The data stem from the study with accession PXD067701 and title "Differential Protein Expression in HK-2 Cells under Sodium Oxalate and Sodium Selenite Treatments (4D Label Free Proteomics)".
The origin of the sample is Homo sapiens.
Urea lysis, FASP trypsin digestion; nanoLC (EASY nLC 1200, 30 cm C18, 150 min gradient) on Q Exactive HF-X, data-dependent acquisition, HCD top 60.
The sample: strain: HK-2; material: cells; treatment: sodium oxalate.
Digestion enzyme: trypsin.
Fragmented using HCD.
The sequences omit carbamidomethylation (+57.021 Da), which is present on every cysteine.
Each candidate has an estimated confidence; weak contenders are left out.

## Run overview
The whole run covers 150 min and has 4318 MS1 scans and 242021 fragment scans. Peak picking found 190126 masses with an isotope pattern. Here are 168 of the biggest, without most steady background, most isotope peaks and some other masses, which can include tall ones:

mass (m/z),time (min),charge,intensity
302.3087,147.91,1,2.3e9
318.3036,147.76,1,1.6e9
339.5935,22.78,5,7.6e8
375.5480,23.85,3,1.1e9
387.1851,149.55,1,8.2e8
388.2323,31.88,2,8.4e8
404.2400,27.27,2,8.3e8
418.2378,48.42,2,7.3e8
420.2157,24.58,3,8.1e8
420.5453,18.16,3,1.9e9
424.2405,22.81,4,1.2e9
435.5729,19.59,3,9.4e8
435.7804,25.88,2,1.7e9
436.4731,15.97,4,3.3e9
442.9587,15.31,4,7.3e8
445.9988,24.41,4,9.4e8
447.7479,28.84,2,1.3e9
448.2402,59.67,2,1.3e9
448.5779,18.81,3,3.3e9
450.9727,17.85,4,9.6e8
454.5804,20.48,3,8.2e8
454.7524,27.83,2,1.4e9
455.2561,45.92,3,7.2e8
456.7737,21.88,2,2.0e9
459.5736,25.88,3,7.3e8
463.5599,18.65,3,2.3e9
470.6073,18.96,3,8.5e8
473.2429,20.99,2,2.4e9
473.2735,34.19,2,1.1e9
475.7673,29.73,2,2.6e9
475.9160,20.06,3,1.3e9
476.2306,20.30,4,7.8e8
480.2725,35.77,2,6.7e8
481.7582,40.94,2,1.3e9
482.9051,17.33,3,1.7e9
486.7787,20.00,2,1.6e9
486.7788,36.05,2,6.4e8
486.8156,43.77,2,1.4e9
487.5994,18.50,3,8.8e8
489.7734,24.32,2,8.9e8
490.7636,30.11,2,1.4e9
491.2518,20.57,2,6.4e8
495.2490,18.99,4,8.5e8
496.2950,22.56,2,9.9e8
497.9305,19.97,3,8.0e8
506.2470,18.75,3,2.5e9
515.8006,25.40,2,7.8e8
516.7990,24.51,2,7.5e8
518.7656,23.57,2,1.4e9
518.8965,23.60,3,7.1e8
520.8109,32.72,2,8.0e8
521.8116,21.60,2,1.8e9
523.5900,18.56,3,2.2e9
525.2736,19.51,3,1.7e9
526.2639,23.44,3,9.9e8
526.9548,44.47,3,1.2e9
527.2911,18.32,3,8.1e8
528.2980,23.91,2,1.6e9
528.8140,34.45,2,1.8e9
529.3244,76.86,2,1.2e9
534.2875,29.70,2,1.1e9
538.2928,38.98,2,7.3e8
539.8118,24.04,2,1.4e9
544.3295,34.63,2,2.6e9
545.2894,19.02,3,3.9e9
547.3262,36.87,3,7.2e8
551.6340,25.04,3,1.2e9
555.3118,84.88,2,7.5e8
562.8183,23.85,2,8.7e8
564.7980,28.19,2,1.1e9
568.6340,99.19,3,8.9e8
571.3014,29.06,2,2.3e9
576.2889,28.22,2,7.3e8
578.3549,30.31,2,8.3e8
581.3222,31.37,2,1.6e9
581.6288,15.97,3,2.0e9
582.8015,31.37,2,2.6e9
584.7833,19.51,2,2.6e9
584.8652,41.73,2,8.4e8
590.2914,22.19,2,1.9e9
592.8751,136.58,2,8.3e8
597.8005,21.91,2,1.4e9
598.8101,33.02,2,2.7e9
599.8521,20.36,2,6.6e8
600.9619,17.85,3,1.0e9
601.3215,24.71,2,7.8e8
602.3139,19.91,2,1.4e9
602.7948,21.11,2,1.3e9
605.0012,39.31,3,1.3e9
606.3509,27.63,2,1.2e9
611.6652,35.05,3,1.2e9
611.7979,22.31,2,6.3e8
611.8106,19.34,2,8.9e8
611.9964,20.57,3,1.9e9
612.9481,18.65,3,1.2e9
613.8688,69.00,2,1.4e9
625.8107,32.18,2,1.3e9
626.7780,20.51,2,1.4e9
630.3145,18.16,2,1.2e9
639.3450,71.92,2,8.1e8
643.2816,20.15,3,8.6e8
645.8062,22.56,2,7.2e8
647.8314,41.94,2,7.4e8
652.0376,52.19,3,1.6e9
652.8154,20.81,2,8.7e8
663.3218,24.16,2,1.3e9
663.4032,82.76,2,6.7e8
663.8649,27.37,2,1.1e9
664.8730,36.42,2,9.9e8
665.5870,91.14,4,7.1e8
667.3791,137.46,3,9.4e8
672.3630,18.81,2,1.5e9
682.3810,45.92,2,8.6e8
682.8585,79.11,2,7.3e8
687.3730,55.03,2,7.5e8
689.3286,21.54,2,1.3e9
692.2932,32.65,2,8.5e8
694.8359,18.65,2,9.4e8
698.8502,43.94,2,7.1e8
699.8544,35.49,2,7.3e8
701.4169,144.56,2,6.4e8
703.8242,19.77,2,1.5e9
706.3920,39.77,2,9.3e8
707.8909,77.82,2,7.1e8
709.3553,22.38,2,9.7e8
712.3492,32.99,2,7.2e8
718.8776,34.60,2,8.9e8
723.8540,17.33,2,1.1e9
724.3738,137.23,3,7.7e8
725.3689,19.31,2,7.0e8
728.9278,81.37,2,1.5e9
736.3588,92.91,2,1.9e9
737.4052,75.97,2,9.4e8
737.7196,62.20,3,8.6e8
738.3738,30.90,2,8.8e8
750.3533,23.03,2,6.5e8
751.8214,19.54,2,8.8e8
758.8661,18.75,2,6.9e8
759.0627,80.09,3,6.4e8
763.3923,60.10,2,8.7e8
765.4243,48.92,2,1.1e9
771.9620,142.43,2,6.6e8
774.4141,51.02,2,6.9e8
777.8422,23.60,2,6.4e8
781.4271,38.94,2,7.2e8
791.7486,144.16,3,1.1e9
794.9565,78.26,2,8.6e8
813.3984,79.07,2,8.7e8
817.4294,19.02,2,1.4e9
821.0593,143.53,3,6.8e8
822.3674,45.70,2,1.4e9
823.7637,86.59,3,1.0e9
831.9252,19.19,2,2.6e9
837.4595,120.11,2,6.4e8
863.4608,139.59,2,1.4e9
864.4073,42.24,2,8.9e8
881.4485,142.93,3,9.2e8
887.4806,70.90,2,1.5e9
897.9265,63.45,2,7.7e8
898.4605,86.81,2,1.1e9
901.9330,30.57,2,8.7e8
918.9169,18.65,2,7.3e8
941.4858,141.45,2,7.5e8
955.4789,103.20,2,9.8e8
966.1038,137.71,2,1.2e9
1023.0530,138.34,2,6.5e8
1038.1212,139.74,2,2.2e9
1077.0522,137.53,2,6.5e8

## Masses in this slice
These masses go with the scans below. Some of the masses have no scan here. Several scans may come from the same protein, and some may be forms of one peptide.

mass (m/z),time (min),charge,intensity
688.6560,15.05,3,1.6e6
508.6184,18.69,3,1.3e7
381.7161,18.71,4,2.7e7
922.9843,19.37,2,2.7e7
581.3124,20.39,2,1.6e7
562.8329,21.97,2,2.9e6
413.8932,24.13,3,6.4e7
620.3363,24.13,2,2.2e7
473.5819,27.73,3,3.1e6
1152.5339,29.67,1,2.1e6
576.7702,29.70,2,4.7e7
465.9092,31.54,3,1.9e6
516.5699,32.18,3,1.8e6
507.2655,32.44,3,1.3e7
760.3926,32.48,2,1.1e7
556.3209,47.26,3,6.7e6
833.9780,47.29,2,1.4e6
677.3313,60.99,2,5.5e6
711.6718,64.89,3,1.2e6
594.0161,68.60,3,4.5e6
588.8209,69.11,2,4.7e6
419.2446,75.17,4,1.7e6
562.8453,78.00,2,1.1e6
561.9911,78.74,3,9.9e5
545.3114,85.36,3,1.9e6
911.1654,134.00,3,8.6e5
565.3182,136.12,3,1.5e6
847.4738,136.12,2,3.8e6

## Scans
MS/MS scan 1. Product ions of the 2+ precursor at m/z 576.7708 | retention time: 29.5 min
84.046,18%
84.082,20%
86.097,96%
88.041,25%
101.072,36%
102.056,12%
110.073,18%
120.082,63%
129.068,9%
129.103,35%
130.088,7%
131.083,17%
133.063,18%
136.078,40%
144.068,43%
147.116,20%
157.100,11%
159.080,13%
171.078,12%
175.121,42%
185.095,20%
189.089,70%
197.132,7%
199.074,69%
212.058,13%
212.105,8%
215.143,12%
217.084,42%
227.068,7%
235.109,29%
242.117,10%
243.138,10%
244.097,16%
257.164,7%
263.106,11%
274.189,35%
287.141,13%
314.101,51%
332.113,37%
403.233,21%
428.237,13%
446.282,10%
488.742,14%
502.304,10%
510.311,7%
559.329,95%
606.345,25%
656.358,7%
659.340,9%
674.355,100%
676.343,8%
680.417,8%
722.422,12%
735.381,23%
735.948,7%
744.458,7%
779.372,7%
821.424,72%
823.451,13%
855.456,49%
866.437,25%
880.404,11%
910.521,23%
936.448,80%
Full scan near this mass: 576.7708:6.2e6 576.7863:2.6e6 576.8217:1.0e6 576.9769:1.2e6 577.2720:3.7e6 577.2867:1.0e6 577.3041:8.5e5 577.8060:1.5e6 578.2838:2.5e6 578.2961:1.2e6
Fragment annotation:
674.355	y6
559.329	y5
936.448	y8
821.424	y7
189.089	a2
199.074	b2-H2O
120.082	imm(F)
314.101	b3-H2O
217.084	b2
175.121	y1
332.113	b3
274.189	y2
129.103	GV-CO internal
235.109	DF-CO internal
88.041	a1
403.233	y3
84.046	imm(E-H2O)
102.056	imm(E)
157.100	GV internal
263.106	DF internal
502.304	y4
257.164	y2-NH3
Candidate: DTDFDGVEVR
ID confidence: 99%
Protein: Neutral cholesterol ester hydrolase 1 (NCEH1, Q6PIU2)

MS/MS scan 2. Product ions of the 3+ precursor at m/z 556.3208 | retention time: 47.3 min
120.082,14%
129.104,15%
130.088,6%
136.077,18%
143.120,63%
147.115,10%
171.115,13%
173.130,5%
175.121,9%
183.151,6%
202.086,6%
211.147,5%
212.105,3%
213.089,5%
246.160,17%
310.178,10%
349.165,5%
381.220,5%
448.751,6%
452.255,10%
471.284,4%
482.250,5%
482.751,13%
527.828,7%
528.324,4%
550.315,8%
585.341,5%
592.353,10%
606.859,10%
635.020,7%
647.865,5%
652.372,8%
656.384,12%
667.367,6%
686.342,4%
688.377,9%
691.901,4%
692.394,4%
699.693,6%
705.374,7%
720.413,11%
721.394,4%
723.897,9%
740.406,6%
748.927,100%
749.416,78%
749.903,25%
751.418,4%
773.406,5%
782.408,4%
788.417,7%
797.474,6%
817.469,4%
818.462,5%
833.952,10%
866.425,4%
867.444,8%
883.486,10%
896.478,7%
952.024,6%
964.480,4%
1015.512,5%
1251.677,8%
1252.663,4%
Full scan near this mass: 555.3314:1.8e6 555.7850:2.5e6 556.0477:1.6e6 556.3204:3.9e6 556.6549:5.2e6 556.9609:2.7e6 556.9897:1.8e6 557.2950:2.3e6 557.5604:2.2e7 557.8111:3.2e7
Fragment annotation:
748.927	y14++
143.120	a2
246.160	y2
171.115	b2
656.384	y11++
720.413	y13++
592.353	y10++
175.121	y1
550.315	prec-H2O+++
527.828	y9++
740.406	y14-NH3++
647.865	y11-NH3++
585.341	y5
691.901	y12++
471.284	y8++
Candidate: GIGGAQELSLRPLEAR
ID confidence: 99%
Protein: Phostensin (PPP1R18, Q6NYC8)

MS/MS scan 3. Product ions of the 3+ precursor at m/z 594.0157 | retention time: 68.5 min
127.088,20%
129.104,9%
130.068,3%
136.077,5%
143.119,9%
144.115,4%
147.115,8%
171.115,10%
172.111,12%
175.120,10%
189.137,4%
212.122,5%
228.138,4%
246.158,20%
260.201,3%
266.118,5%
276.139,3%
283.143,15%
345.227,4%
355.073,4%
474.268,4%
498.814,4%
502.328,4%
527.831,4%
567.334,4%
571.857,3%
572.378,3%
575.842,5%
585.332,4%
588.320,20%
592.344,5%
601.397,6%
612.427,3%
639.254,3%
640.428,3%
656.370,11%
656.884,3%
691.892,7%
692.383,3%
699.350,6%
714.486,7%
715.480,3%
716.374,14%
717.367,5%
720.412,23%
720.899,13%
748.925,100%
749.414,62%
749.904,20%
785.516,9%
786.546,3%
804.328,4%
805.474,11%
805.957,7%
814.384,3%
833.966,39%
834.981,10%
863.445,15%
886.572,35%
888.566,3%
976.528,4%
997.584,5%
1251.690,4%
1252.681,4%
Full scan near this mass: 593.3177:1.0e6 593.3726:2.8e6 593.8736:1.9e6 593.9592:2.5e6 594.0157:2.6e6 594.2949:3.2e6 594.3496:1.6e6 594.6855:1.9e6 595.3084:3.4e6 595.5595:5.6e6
Compared with scan 2, this peptide measures about 113.08 Da heavier. Shared peaks include that scan's y2, y5, y9++, y10++, y11++, y12++, y13++ and y14++.
Fragment annotation:
748.925	y14++
833.966	y16++
720.412	y13++
246.158	y2
805.474	y15++
656.370	y11++
175.120	y1
171.115	b2
143.119	a2
691.892	y12++
592.344	y10++
585.332	y5
567.334	y5-H2O
527.831	y9++
228.138	GIG internal
Candidate: LGIGGAQELSLRPLEAR
ID confidence: 99%
Protein: Phostensin (PPP1R18, Q6NYC8)

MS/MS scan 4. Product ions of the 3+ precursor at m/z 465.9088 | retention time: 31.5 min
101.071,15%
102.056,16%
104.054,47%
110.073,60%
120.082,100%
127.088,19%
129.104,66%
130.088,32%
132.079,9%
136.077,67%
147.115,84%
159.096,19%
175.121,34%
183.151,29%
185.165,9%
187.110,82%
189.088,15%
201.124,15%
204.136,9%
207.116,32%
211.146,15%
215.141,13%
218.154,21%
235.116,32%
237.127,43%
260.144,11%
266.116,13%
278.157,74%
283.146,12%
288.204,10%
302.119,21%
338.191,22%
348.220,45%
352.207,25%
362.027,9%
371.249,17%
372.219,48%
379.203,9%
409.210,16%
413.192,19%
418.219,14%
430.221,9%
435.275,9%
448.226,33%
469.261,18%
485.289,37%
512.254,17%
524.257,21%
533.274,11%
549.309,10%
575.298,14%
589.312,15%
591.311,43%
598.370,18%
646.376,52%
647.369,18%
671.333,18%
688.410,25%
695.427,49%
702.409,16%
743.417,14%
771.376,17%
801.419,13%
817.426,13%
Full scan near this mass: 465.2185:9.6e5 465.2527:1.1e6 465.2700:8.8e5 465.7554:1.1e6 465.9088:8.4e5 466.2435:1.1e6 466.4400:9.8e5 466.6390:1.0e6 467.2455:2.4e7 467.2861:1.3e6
Fragment annotation:
147.115	y1
187.110	a2
136.077	imm(Y)
129.104	y1-H2O
104.054	imm(M)
591.311	y10++
130.088	y1-NH3
771.376	b7
512.254	y4
201.124	y2-NH3
Candidate: DVLRDDGIMYAK
ID confidence: 60%
Protein: Neutral cholesterol ester hydrolase 1 (NCEH1, Q6PIU2), if the peptide is right

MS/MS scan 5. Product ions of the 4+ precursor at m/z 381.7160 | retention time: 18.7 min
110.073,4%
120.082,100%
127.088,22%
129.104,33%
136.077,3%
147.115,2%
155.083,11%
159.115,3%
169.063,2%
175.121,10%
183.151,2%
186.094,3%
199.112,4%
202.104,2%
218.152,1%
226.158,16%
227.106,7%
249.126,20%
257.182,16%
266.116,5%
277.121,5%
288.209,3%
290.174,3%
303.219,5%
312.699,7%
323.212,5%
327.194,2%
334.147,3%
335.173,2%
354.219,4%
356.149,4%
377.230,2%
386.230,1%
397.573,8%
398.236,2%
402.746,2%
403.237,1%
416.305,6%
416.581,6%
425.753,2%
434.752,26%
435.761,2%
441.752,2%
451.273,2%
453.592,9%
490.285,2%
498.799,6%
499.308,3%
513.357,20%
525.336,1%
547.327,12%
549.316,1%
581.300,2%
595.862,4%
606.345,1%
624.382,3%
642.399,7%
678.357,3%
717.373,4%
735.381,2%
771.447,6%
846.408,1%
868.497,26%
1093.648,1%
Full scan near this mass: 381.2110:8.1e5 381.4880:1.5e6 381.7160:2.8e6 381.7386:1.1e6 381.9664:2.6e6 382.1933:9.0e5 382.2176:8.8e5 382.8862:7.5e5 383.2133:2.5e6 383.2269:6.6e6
Fragment annotation:
120.082	imm(F)
868.497	y7
434.752	y7++
127.088	GP-CO internal
249.126	a2
513.357	y4
257.182	y4++
226.158	PK internal
547.327	y9++
155.083	GP internal
175.121	y1
397.573	y10+++
227.106	PE internal
642.399	y5
312.699	y5-H2O++
498.799	y8++
416.581	y11+++
416.305	y3
771.447	y6
277.121	b2
303.219	y2
323.212	PPK internal
595.862	y10++
356.149	PEE internal
290.174	y7+++
334.147	b3
678.357	PPKPEE internal
425.753	y7-H2O++
490.285	y8-NH3++
581.300	PKPEE internal
386.230	y6++
1093.648	y9
Candidate: FEGPPKPEEPLKR
ID confidence: 99%
Protein: Neutral cholesterol ester hydrolase 1 (NCEH1, Q6PIU2)

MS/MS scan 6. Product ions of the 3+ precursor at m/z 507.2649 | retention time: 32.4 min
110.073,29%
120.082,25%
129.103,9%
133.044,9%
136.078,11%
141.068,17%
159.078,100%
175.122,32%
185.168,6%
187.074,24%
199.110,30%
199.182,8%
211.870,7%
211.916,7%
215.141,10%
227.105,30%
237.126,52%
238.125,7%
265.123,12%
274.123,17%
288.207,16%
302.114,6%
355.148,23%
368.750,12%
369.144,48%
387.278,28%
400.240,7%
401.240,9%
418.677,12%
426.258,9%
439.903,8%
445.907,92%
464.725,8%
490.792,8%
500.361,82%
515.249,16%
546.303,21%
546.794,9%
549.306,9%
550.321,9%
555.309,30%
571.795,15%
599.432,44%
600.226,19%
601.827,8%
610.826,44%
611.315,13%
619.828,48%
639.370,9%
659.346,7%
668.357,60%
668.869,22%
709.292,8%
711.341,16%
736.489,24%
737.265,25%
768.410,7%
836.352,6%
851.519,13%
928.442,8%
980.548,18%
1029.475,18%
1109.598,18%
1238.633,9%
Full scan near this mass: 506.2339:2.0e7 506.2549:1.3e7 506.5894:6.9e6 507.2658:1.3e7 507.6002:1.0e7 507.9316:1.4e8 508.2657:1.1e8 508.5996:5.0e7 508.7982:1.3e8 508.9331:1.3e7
Fragment annotation:
237.126	a2
619.828	y10-NH3++
175.122	y1
110.073	imm(H)
387.278	y3
515.249	y8++
288.207	y2
571.795	y9++
265.123	b2
136.078	imm(Y)
639.370	y5
133.044	imm(C(cam))
1238.633	y10-NH3
928.442	y7
464.725	y7++
768.410	y6
Candidate: TYILTCEHDVLR
ID confidence: 99%
Protein: Neutral cholesterol ester hydrolase 1 (NCEH1, Q6PIU2)

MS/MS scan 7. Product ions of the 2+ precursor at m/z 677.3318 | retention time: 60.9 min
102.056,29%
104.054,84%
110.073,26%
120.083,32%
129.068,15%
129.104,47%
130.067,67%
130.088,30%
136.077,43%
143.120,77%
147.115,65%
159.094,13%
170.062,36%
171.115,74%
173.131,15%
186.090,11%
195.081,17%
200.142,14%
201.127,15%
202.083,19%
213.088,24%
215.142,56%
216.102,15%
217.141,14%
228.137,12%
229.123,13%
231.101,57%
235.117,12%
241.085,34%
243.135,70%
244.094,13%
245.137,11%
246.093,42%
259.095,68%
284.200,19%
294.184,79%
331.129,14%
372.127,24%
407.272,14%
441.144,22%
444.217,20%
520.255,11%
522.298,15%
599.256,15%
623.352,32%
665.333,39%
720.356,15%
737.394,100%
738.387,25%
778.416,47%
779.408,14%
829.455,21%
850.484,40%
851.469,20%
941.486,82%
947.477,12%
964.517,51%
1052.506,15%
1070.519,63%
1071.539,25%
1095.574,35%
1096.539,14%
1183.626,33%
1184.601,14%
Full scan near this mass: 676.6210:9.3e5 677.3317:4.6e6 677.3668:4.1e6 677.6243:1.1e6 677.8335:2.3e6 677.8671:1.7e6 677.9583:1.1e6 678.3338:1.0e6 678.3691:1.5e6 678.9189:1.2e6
Fragment annotation:
737.394	y6
104.054	imm(M)
294.184	y2
259.095	b2
147.115	y1
231.101	a2
964.517	y8
129.104	y1-H2O
850.484	y7
1095.574	y9
241.085	b2-H2O
120.083	imm(F)
623.352	y5
130.088	y1-NH3
102.056	a1
372.127	b3-H2O
444.217	INTD internal
522.298	y4
599.256	b5-H2O
720.356	y6-NH3
331.129	NTD internal
407.272	y3
Candidate: EEMNINTDIFK
ID confidence: 99%
Protein: Isoform 4 of Inhibitor of nuclear factor kappa-B kinase-interacting protein (IKBIP, Q70UQ0-4)

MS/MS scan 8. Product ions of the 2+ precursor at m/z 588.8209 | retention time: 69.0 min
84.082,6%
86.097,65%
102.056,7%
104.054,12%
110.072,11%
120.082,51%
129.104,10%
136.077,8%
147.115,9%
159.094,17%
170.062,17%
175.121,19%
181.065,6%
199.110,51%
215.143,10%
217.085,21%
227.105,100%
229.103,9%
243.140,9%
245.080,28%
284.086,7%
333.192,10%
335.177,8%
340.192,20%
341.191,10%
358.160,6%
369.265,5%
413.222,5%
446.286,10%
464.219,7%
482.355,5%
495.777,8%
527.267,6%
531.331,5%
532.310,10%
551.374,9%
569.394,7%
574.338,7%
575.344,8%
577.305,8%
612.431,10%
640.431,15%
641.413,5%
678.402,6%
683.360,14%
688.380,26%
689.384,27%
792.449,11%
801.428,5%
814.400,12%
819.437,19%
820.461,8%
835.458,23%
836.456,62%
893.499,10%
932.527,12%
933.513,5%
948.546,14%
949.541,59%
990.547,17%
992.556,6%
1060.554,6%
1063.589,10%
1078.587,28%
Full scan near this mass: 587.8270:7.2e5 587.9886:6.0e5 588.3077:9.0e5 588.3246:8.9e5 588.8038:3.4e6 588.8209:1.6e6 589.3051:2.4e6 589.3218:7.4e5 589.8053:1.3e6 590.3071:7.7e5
Fragment annotation:
86.097	imm(L/I)
120.082	imm(F)
175.121	y1
990.547	y9
159.094	imm(W)
814.400	b7-H2O
792.449	y7
893.499	y8
495.777	y9++
678.402	y6
531.331	y5
Candidate: WPTNFSVGIR
ID confidence: 95%
Protein: Neutral cholesterol ester hydrolase 1 (NCEH1, Q6PIU2)

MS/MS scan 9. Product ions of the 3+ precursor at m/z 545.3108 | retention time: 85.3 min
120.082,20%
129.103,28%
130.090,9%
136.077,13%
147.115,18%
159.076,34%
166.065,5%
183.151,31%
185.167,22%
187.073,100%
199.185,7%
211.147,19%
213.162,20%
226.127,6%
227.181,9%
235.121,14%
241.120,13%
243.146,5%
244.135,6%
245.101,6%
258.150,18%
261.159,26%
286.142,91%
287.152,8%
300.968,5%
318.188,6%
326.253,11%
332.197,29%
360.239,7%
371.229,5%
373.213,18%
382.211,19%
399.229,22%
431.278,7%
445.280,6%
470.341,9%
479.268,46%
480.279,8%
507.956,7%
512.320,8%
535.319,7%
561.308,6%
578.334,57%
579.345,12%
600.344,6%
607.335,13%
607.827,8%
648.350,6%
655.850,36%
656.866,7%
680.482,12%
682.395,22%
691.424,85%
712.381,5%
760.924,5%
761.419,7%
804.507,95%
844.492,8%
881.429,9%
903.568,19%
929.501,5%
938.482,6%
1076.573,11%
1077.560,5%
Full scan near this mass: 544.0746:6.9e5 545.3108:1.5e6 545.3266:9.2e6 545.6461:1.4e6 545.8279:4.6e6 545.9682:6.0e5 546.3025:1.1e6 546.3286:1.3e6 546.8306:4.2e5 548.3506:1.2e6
Fragment annotation:
655.850	y11++
183.151	a2
129.103	y1-H2O
399.229	y7-NH3++
120.082	imm(F)
211.147	b2
258.150	y2-H2O
373.213	y3
147.115	y1
1076.573	y9
130.090	y1-NH3
761.419	y13++ iso1
600.344	y5
760.924	y13++
929.501	y8
712.381	y12++
Candidate: LPLPHFDTINLPEK
ID confidence: 99%
Protein: Targeting protein for Xklp2 (TPX2, Q9ULW0)

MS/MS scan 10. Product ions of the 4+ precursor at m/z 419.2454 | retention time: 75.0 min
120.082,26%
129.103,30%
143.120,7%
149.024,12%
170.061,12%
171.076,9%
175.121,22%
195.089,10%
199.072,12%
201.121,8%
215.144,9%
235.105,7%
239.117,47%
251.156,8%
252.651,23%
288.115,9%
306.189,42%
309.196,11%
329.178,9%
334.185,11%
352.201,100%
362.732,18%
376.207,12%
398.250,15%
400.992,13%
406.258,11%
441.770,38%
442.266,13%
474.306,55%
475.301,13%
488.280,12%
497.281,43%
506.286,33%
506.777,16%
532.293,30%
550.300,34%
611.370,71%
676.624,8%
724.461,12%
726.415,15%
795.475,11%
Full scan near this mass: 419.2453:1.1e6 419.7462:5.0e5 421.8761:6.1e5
Fragment annotation:
352.201	b3
611.370	y5
474.306	y4
239.117	b2
497.281	y9-H2O++
306.189	y5++
441.770	y8++
550.300	b5
506.286	y9++
532.293	b10++
175.121	y1
362.732	y6++
398.250	y7++
724.461	y6
334.185	b3-H2O
795.475	y7
Candidate: THLPTIESAIHSVLR
ID confidence: 99%
Protein: Isoform 4 of Inhibitor of nuclear factor kappa-B kinase-interacting protein (IKBIP, Q70UQ0-4)

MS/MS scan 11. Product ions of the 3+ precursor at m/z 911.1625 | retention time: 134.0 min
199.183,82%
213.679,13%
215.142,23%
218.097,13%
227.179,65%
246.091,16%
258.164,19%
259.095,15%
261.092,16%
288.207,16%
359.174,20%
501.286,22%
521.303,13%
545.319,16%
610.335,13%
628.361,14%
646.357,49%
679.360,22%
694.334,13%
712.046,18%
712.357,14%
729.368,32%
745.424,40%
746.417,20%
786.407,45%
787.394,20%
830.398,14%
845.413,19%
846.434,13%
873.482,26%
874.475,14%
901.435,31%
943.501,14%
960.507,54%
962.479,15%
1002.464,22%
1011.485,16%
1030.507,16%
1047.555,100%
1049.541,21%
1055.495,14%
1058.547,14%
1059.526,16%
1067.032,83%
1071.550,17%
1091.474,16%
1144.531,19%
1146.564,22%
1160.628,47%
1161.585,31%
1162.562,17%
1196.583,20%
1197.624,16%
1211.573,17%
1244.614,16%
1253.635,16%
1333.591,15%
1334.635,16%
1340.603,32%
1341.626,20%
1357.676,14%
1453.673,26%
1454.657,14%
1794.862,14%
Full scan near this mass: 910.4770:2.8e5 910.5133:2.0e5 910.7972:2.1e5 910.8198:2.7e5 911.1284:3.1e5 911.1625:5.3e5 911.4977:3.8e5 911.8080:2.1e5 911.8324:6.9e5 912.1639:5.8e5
Fragment annotation:
1067.032	y17++
199.183	a2
227.179	b2
1340.603	y10
1453.673	y11
1196.583	y20++
1211.573	y9
1244.614	y21-NH3++
1794.862	y14
521.303	y4
Candidate: IILTGTPLQNNLIEYHCMVNFIK
ID confidence: 90%
Protein: Transcriptional regulator ATRX (ATRX, P46100)

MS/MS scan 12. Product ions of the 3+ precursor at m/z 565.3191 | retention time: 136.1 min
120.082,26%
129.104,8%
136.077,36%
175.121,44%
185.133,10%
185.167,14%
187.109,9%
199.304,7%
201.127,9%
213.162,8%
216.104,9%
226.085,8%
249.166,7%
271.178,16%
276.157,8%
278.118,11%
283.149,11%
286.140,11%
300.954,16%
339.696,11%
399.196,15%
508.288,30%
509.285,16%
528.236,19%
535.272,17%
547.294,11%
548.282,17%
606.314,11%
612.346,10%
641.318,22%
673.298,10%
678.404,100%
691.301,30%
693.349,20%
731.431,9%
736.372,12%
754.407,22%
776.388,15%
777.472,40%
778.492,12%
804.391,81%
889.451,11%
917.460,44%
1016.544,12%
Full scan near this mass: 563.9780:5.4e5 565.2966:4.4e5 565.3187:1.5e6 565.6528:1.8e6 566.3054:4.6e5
Fragment annotation:
678.404	y6
804.391	b7
175.121	y1
917.460	b8
777.472	y7
136.077	imm(Y)
691.301	b6
508.288	y4
641.318	PTAEEI internal
528.236	PTAEE internal
548.282	y5-NH3
271.178	y2-NH3
776.388	a7
185.167	LV-CO internal
1016.544	b9
339.696	y6++
278.118	GGY internal
673.298	b6-H2O
213.162	LV internal
Candidate: YPTAEEILVLGGYLR
ID confidence: 90%
Protein: Phostensin (PPP1R18, Q6NYC8)

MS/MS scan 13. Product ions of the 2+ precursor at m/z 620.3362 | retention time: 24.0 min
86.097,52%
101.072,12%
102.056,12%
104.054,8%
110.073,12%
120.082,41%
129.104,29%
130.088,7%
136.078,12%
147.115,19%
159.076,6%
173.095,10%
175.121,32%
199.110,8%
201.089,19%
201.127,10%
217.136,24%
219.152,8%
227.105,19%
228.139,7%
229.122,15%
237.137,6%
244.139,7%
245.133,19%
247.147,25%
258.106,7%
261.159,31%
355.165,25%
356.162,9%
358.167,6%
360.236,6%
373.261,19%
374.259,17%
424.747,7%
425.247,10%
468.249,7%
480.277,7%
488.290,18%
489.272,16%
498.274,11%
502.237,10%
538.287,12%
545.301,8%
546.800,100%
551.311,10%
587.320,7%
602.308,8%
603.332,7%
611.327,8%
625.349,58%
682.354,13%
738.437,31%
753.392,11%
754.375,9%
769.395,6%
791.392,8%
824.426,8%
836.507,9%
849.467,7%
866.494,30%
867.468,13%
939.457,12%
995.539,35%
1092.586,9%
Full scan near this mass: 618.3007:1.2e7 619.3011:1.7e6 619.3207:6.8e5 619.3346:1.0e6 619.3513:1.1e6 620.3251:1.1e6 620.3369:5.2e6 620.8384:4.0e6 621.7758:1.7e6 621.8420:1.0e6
Fragment annotation:
546.800	y9++
625.349	y5
86.097	imm(L/I)
120.082	imm(F)
995.539	y8
175.121	y1
738.437	y6
866.494	y7
355.165	PEQ internal
217.136	a2
227.105	PE internal
245.133	b2
373.261	y3
488.290	y4
489.272	y8-H2O++
538.287	y9-NH3++
110.073	imm(H)
102.056	imm(E)
101.072	imm(Q)
498.274	y8++
502.237	b4
356.162	b3-H2O
1092.586	y9
611.327	prec-H2O++
199.110	PE-CO internal
424.747	y7-H2O++
849.467	y7-NH3
468.249	PEQI internal
Candidate: FPEQIHDVVR
ID confidence: 99%
Protein: Neutral cholesterol ester hydrolase 1 (NCEH1, Q6PIU2)

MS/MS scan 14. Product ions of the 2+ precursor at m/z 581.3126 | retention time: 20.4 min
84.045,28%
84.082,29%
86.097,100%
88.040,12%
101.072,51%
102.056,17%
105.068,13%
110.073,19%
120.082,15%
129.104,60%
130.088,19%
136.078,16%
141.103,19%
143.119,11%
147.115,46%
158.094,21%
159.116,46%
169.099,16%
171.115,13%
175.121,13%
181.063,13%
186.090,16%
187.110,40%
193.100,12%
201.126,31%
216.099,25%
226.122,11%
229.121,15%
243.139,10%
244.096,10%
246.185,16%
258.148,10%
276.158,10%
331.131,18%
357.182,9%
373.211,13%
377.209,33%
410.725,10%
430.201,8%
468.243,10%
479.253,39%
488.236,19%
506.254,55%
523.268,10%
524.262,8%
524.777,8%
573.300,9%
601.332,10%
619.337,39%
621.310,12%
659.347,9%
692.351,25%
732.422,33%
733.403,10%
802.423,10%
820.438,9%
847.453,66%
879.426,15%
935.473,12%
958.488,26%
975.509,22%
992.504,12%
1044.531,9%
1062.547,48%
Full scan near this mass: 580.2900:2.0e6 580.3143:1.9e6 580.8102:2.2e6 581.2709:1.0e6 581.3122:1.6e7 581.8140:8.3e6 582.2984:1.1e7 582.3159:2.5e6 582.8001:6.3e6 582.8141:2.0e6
Fragment annotation:
86.097	imm(L/I)
847.453	y7
129.104	y1-H2O
506.254	y4
101.072	imm(Q)
1062.547	y9
159.116	a2
147.115	y1
187.110	b2
619.337	y5
479.253	y8-H2O++
377.209	y3
732.422	y6
201.126	DL-CO internal
84.082	imm(K-NH3)
84.045	imm(E-H2O)
958.488	y8-NH3
216.099	SQ internal
975.509	y8
130.088	y1-NH3
488.236	y4-H2O
331.131	SQD internal
102.056	imm(E)
169.099	b2-H2O
229.121	DL internal
88.040	imm(D)
601.332	y5-H2O
276.158	y2
244.096	QD internal
243.139	IE internal
258.148	y2-H2O
523.268	y9-NH3++
1044.531	y9-H2O
357.182	QDL internal
430.201	b4
Candidate: VSQDLIETEK
ID confidence: 99%
Protein: Isoform 4 of Inhibitor of nuclear factor kappa-B kinase-interacting protein (IKBIP, Q70UQ0-4)

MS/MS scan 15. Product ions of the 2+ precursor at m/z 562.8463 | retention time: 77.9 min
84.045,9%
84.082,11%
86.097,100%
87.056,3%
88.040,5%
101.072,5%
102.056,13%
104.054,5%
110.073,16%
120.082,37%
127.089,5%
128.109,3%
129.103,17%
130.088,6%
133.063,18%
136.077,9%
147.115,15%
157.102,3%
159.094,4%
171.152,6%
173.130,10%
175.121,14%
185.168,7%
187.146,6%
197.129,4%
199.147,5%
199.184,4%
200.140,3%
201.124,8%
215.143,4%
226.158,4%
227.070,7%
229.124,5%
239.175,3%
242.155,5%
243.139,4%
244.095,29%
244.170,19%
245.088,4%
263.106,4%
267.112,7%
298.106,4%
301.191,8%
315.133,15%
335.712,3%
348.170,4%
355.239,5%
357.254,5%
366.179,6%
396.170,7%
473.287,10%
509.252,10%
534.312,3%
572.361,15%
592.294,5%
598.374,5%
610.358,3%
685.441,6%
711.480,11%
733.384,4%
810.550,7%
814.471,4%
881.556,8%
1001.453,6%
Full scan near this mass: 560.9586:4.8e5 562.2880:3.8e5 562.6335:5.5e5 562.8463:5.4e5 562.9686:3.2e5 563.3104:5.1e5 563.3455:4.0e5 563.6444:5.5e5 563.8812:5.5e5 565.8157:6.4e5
Fragment annotation:
86.097	imm(L/I)
244.095	b2
244.170	y2
129.103	y1-H2O
315.133	b3
147.115	y1
84.082	imm(K-NH3)
711.480	y6
84.045	imm(Q-NH3)
227.070	b2-NH3
810.550	y7
130.088	y1-NH3
88.040	a1
357.254	y3
355.239	LQL internal
101.072	imm(Q)
226.158	y2-H2O
298.106	b3-NH3
Candidate: DQAVLQLLPK
ID confidence: 99%
Protein: Neutral cholesterol ester hydrolase 1 (NCEH1, Q6PIU2)

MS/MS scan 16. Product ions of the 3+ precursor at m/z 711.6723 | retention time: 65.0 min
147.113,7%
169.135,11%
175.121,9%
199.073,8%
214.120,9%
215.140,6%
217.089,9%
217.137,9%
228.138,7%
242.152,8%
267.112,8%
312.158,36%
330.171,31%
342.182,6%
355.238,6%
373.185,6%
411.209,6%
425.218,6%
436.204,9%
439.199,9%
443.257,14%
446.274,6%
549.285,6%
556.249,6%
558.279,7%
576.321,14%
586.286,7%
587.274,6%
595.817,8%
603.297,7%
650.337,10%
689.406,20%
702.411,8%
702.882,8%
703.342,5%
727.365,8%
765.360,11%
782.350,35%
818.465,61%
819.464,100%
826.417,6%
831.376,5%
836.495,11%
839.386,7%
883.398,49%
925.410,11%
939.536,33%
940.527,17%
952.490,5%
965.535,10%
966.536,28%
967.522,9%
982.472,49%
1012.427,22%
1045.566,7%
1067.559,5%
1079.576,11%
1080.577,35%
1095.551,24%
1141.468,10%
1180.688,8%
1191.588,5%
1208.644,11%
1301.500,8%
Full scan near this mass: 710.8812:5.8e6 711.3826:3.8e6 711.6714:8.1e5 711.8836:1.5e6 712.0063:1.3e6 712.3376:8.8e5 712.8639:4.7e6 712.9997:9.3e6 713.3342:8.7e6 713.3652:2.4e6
Fragment annotation:
175.121	y1
217.137	a2
373.185	b3
826.417	y7
831.376	y14++
Candidate: IMQVNGWDMTMVTHDQAR
ID confidence: 60%
Protein: Tax1-binding protein 3 (TAX1BP3, O14907), if the peptide is right

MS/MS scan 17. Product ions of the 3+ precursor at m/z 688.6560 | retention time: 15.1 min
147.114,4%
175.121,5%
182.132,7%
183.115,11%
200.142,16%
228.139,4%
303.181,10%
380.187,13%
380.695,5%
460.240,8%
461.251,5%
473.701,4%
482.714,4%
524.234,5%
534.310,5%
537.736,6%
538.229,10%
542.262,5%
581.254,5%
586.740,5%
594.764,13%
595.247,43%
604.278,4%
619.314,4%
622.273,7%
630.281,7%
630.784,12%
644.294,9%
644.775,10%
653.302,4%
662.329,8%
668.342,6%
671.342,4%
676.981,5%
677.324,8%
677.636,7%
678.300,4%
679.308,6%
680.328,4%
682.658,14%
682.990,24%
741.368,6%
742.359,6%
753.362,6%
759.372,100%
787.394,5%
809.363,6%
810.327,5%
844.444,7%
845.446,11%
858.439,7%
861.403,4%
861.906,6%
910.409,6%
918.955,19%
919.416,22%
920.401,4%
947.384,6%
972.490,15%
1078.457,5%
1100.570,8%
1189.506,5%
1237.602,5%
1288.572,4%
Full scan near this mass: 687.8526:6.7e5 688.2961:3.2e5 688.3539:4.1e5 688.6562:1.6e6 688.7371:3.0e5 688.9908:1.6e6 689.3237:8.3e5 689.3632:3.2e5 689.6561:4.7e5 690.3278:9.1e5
Fragment annotation:
759.372	y6
595.247	b10-NH3++
682.990	prec-NH3+++
200.142	a2
972.490	y8
682.658	prec-H2O+++
594.764	b10-H2O++
380.187	y6++
303.181	y2
644.775	b11-NH3++
538.229	b9-NH3++
644.294	y5-H2O
662.329	y5
858.439	y7
947.384	b8-NH3
742.359	y6-NH3
861.906	y14++ iso1
910.409	y15-NH3++
809.363	y13-NH3++
741.368	y6-H2O
753.362	y12++
537.736	b9-H2O++
175.121	y1
1237.602	y10
1189.506	b10-NH3
542.262	y9-NH3++
810.327	b7-NH3
678.300	b6-H2O
861.403	y14++
1288.572	b11-NH3
473.701	b8-H2O++
228.139	b2
619.314	y10++
482.714	b8++
653.302	b11++
Candidate: QVDSEHMHQNVPTEEQR
ID confidence: 99%
Protein: Transcriptional regulator ATRX (ATRX, P46100)

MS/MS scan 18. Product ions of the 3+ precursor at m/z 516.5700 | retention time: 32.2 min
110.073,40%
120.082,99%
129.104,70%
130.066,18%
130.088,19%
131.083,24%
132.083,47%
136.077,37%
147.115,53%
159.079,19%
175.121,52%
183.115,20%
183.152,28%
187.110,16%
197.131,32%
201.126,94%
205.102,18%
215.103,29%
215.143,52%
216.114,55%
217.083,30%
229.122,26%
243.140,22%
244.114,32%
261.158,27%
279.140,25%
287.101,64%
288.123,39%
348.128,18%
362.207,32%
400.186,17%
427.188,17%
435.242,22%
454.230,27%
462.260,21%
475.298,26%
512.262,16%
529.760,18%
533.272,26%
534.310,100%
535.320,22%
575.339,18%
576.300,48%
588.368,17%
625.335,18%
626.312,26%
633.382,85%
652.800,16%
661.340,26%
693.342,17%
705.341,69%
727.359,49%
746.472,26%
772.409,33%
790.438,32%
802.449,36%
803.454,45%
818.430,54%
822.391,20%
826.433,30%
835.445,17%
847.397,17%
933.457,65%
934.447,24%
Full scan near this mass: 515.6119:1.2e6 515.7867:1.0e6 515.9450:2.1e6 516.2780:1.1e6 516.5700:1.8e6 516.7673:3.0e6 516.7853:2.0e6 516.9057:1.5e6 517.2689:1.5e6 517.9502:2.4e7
Fragment annotation:
216.114	a2
175.121	y1
727.359	y6
110.073	imm(H)
244.114	b2
826.433	y7
626.312	y5
529.760	y9++
652.800	y11++
Candidate: GWDMTMVTHDQAR
ID confidence: 90%
Protein: Tax1-binding protein 3 (TAX1BP3, O14907)

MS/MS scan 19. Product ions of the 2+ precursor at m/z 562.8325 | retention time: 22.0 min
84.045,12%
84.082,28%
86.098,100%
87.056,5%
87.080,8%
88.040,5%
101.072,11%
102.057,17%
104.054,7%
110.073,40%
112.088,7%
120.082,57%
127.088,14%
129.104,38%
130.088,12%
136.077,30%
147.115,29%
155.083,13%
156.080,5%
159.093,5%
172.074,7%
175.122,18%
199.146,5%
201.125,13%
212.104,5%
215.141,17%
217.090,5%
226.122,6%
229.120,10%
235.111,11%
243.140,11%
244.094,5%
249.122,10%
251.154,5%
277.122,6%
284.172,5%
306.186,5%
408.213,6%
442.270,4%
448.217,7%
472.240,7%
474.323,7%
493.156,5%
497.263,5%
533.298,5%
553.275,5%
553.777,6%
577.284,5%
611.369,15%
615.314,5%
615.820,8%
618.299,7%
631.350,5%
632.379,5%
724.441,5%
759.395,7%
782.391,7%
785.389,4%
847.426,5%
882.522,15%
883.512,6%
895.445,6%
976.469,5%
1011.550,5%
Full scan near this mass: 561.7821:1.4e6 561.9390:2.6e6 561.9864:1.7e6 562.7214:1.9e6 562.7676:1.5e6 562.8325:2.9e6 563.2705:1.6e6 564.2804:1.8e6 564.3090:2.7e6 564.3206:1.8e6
Relative to scan 10, the neutral mass is about 549.30 Da lighter. Recurring here: scan 10's y1, y5 and y5++.
Fragment annotation:
86.098	imm(L/I)
110.073	imm(H)
175.122	y1
102.057	imm(E)
215.141	a2
882.522	y8
611.369	y5
84.045	imm(E-H2O)
112.088	imm(R-NH3)
724.441	y6
1011.550	y9
306.186	y5++
Candidate: IESAIHSVLR
ID confidence: 65%
Protein: Isoform 4 of Inhibitor of nuclear factor kappa-B kinase-interacting protein (IKBIP, Q70UQ0-4), if the peptide is right

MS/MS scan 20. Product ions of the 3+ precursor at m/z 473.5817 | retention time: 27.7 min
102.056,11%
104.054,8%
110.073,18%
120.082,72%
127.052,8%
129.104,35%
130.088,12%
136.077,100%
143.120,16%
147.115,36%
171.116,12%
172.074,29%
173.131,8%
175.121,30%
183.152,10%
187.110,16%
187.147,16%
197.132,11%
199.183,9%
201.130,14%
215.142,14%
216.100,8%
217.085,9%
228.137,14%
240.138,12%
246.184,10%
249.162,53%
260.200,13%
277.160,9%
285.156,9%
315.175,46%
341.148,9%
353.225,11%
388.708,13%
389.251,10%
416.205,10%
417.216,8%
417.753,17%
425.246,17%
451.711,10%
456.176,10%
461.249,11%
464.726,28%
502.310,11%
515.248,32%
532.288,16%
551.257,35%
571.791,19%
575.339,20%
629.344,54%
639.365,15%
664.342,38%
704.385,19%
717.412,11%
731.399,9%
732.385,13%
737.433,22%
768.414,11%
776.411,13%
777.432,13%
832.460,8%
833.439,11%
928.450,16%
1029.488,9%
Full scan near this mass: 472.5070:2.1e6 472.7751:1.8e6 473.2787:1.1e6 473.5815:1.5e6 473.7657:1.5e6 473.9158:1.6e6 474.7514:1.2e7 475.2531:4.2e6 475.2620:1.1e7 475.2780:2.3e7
Compared with scan 6, the neutral mass is about 101.05 Da lighter. The peaks in common include scan 6's y1, y5, y6, y7++, y8++ and y9++.
Fragment annotation:
136.077	imm(Y)
249.162	a2
515.248	y8++
175.121	y1
464.726	y7++
571.791	y9++
110.073	imm(H)
639.365	y5
768.414	y6
102.056	imm(E)
277.160	b2
1029.488	y8
Candidate: YILTCEHDVLR
ID confidence: 98%
Protein: Neutral cholesterol ester hydrolase 1 (NCEH1, Q6PIU2)

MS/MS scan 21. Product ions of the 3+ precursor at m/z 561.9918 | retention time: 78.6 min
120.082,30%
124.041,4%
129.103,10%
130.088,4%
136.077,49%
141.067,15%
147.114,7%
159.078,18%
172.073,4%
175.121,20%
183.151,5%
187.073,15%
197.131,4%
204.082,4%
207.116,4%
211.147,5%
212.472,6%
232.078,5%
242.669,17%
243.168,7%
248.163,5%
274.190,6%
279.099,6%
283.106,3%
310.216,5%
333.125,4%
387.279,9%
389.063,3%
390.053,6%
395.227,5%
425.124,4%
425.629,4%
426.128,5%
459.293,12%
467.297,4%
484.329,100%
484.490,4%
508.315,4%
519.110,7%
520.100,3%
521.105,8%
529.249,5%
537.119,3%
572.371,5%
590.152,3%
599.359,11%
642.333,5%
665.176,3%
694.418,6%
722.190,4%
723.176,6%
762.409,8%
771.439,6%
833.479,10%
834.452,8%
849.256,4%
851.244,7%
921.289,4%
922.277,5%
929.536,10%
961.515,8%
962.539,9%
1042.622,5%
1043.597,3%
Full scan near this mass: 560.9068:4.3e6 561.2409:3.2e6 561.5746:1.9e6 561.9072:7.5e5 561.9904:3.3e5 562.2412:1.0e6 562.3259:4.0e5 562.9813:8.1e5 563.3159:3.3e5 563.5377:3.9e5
Fragment annotation:
459.293	y4
129.103	y1-H2O
929.536	y8
147.114	y1
642.333	b6
1042.622	y9
529.249	b5
232.078	b2
204.082	a2
130.088	y1-NH3
333.125	b3
Candidate: CATPVIIDEILPSKK
ID confidence: 90%
Protein: Targeting protein for Xklp2 (TPX2, Q9ULW0)

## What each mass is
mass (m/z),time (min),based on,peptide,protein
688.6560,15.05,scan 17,QVDSEHMHQNVPTEEQR,ATRX
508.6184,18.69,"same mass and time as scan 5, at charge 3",FEGPPKPEEPLKR,NCEH1
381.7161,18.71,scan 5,FEGPPKPEEPLKR,NCEH1
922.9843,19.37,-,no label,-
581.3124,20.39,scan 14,VSQDLIETEK,IKBIP
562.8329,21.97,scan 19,IESAIHSVLR (uncertain),"IKBIP, if the peptide is right"
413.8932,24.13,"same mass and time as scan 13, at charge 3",FPEQIHDVVR,NCEH1
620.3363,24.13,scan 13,FPEQIHDVVR,NCEH1
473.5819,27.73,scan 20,YILTCEHDVLR,NCEH1
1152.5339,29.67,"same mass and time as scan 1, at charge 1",DTDFDGVEVR,NCEH1
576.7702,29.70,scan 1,DTDFDGVEVR,NCEH1
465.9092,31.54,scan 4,DVLRDDGIMYAK (uncertain),"NCEH1, if the peptide is right"
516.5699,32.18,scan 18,GWDMTMVTHDQAR,TAX1BP3
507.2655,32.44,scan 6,TYILTCEHDVLR,NCEH1
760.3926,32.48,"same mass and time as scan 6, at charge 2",TYILTCEHDVLR,NCEH1
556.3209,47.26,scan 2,GIGGAQELSLRPLEAR,PPP1R18
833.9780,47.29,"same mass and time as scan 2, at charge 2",GIGGAQELSLRPLEAR,PPP1R18
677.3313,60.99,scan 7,EEMNINTDIFK,IKBIP
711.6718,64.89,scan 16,IMQVNGWDMTMVTHDQAR (uncertain),"TAX1BP3, if the peptide is right"
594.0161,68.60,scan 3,LGIGGAQELSLRPLEAR,PPP1R18
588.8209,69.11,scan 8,WPTNFSVGIR,NCEH1
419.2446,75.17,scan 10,THLPTIESAIHSVLR,IKBIP
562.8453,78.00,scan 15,DQAVLQLLPK,NCEH1
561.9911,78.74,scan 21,CATPVIIDEILPSKK,TPX2
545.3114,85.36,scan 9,LPLPHFDTINLPEK,TPX2
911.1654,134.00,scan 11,IILTGTPLQNNLIEYHCMVNFIK,ATRX
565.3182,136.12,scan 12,YPTAEEILVLGGYLR,PPP1R18
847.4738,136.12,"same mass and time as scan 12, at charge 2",YPTAEEILVLGGYLR,PPP1R18

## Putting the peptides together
- Scans 1, 5, 6, 8, 13, 15 and 20: 7 peptides of Neutral cholesterol ester hydrolase 1 (NCEH1, Q6PIU2). These scans cover residues 84-93, 95-107, 155-164, 330-351 and 386-395 of its 408 residues. Scan 4 may belong here too.
- Scans 2, 3 and 12: 3 peptides of Phostensin (PPP1R18, Q6NYC8). These scans cover residues 154-170 and 506-520 of its 613 residues.
- Scans 7, 10 and 14: 3 peptides of Isoform 4 of Inhibitor of nuclear factor kappa-B kinase-interacting protein (IKBIP, Q70UQ0-4). These scans cover residues 164-174 and 271-295 of its 377 residues. Scan 19 may belong here too.
- Scans 9 and 21: 2 peptides of Targeting protein for Xklp2 (TPX2, Q9ULW0). These scans cover residues 145-159 and 569-582 of its 747 residues.
- Scans 11 and 17: 2 peptides of Transcriptional regulator ATRX (ATRX, P46100). These scans cover residues 468-484 and 1744-1766 of its 2492 residues.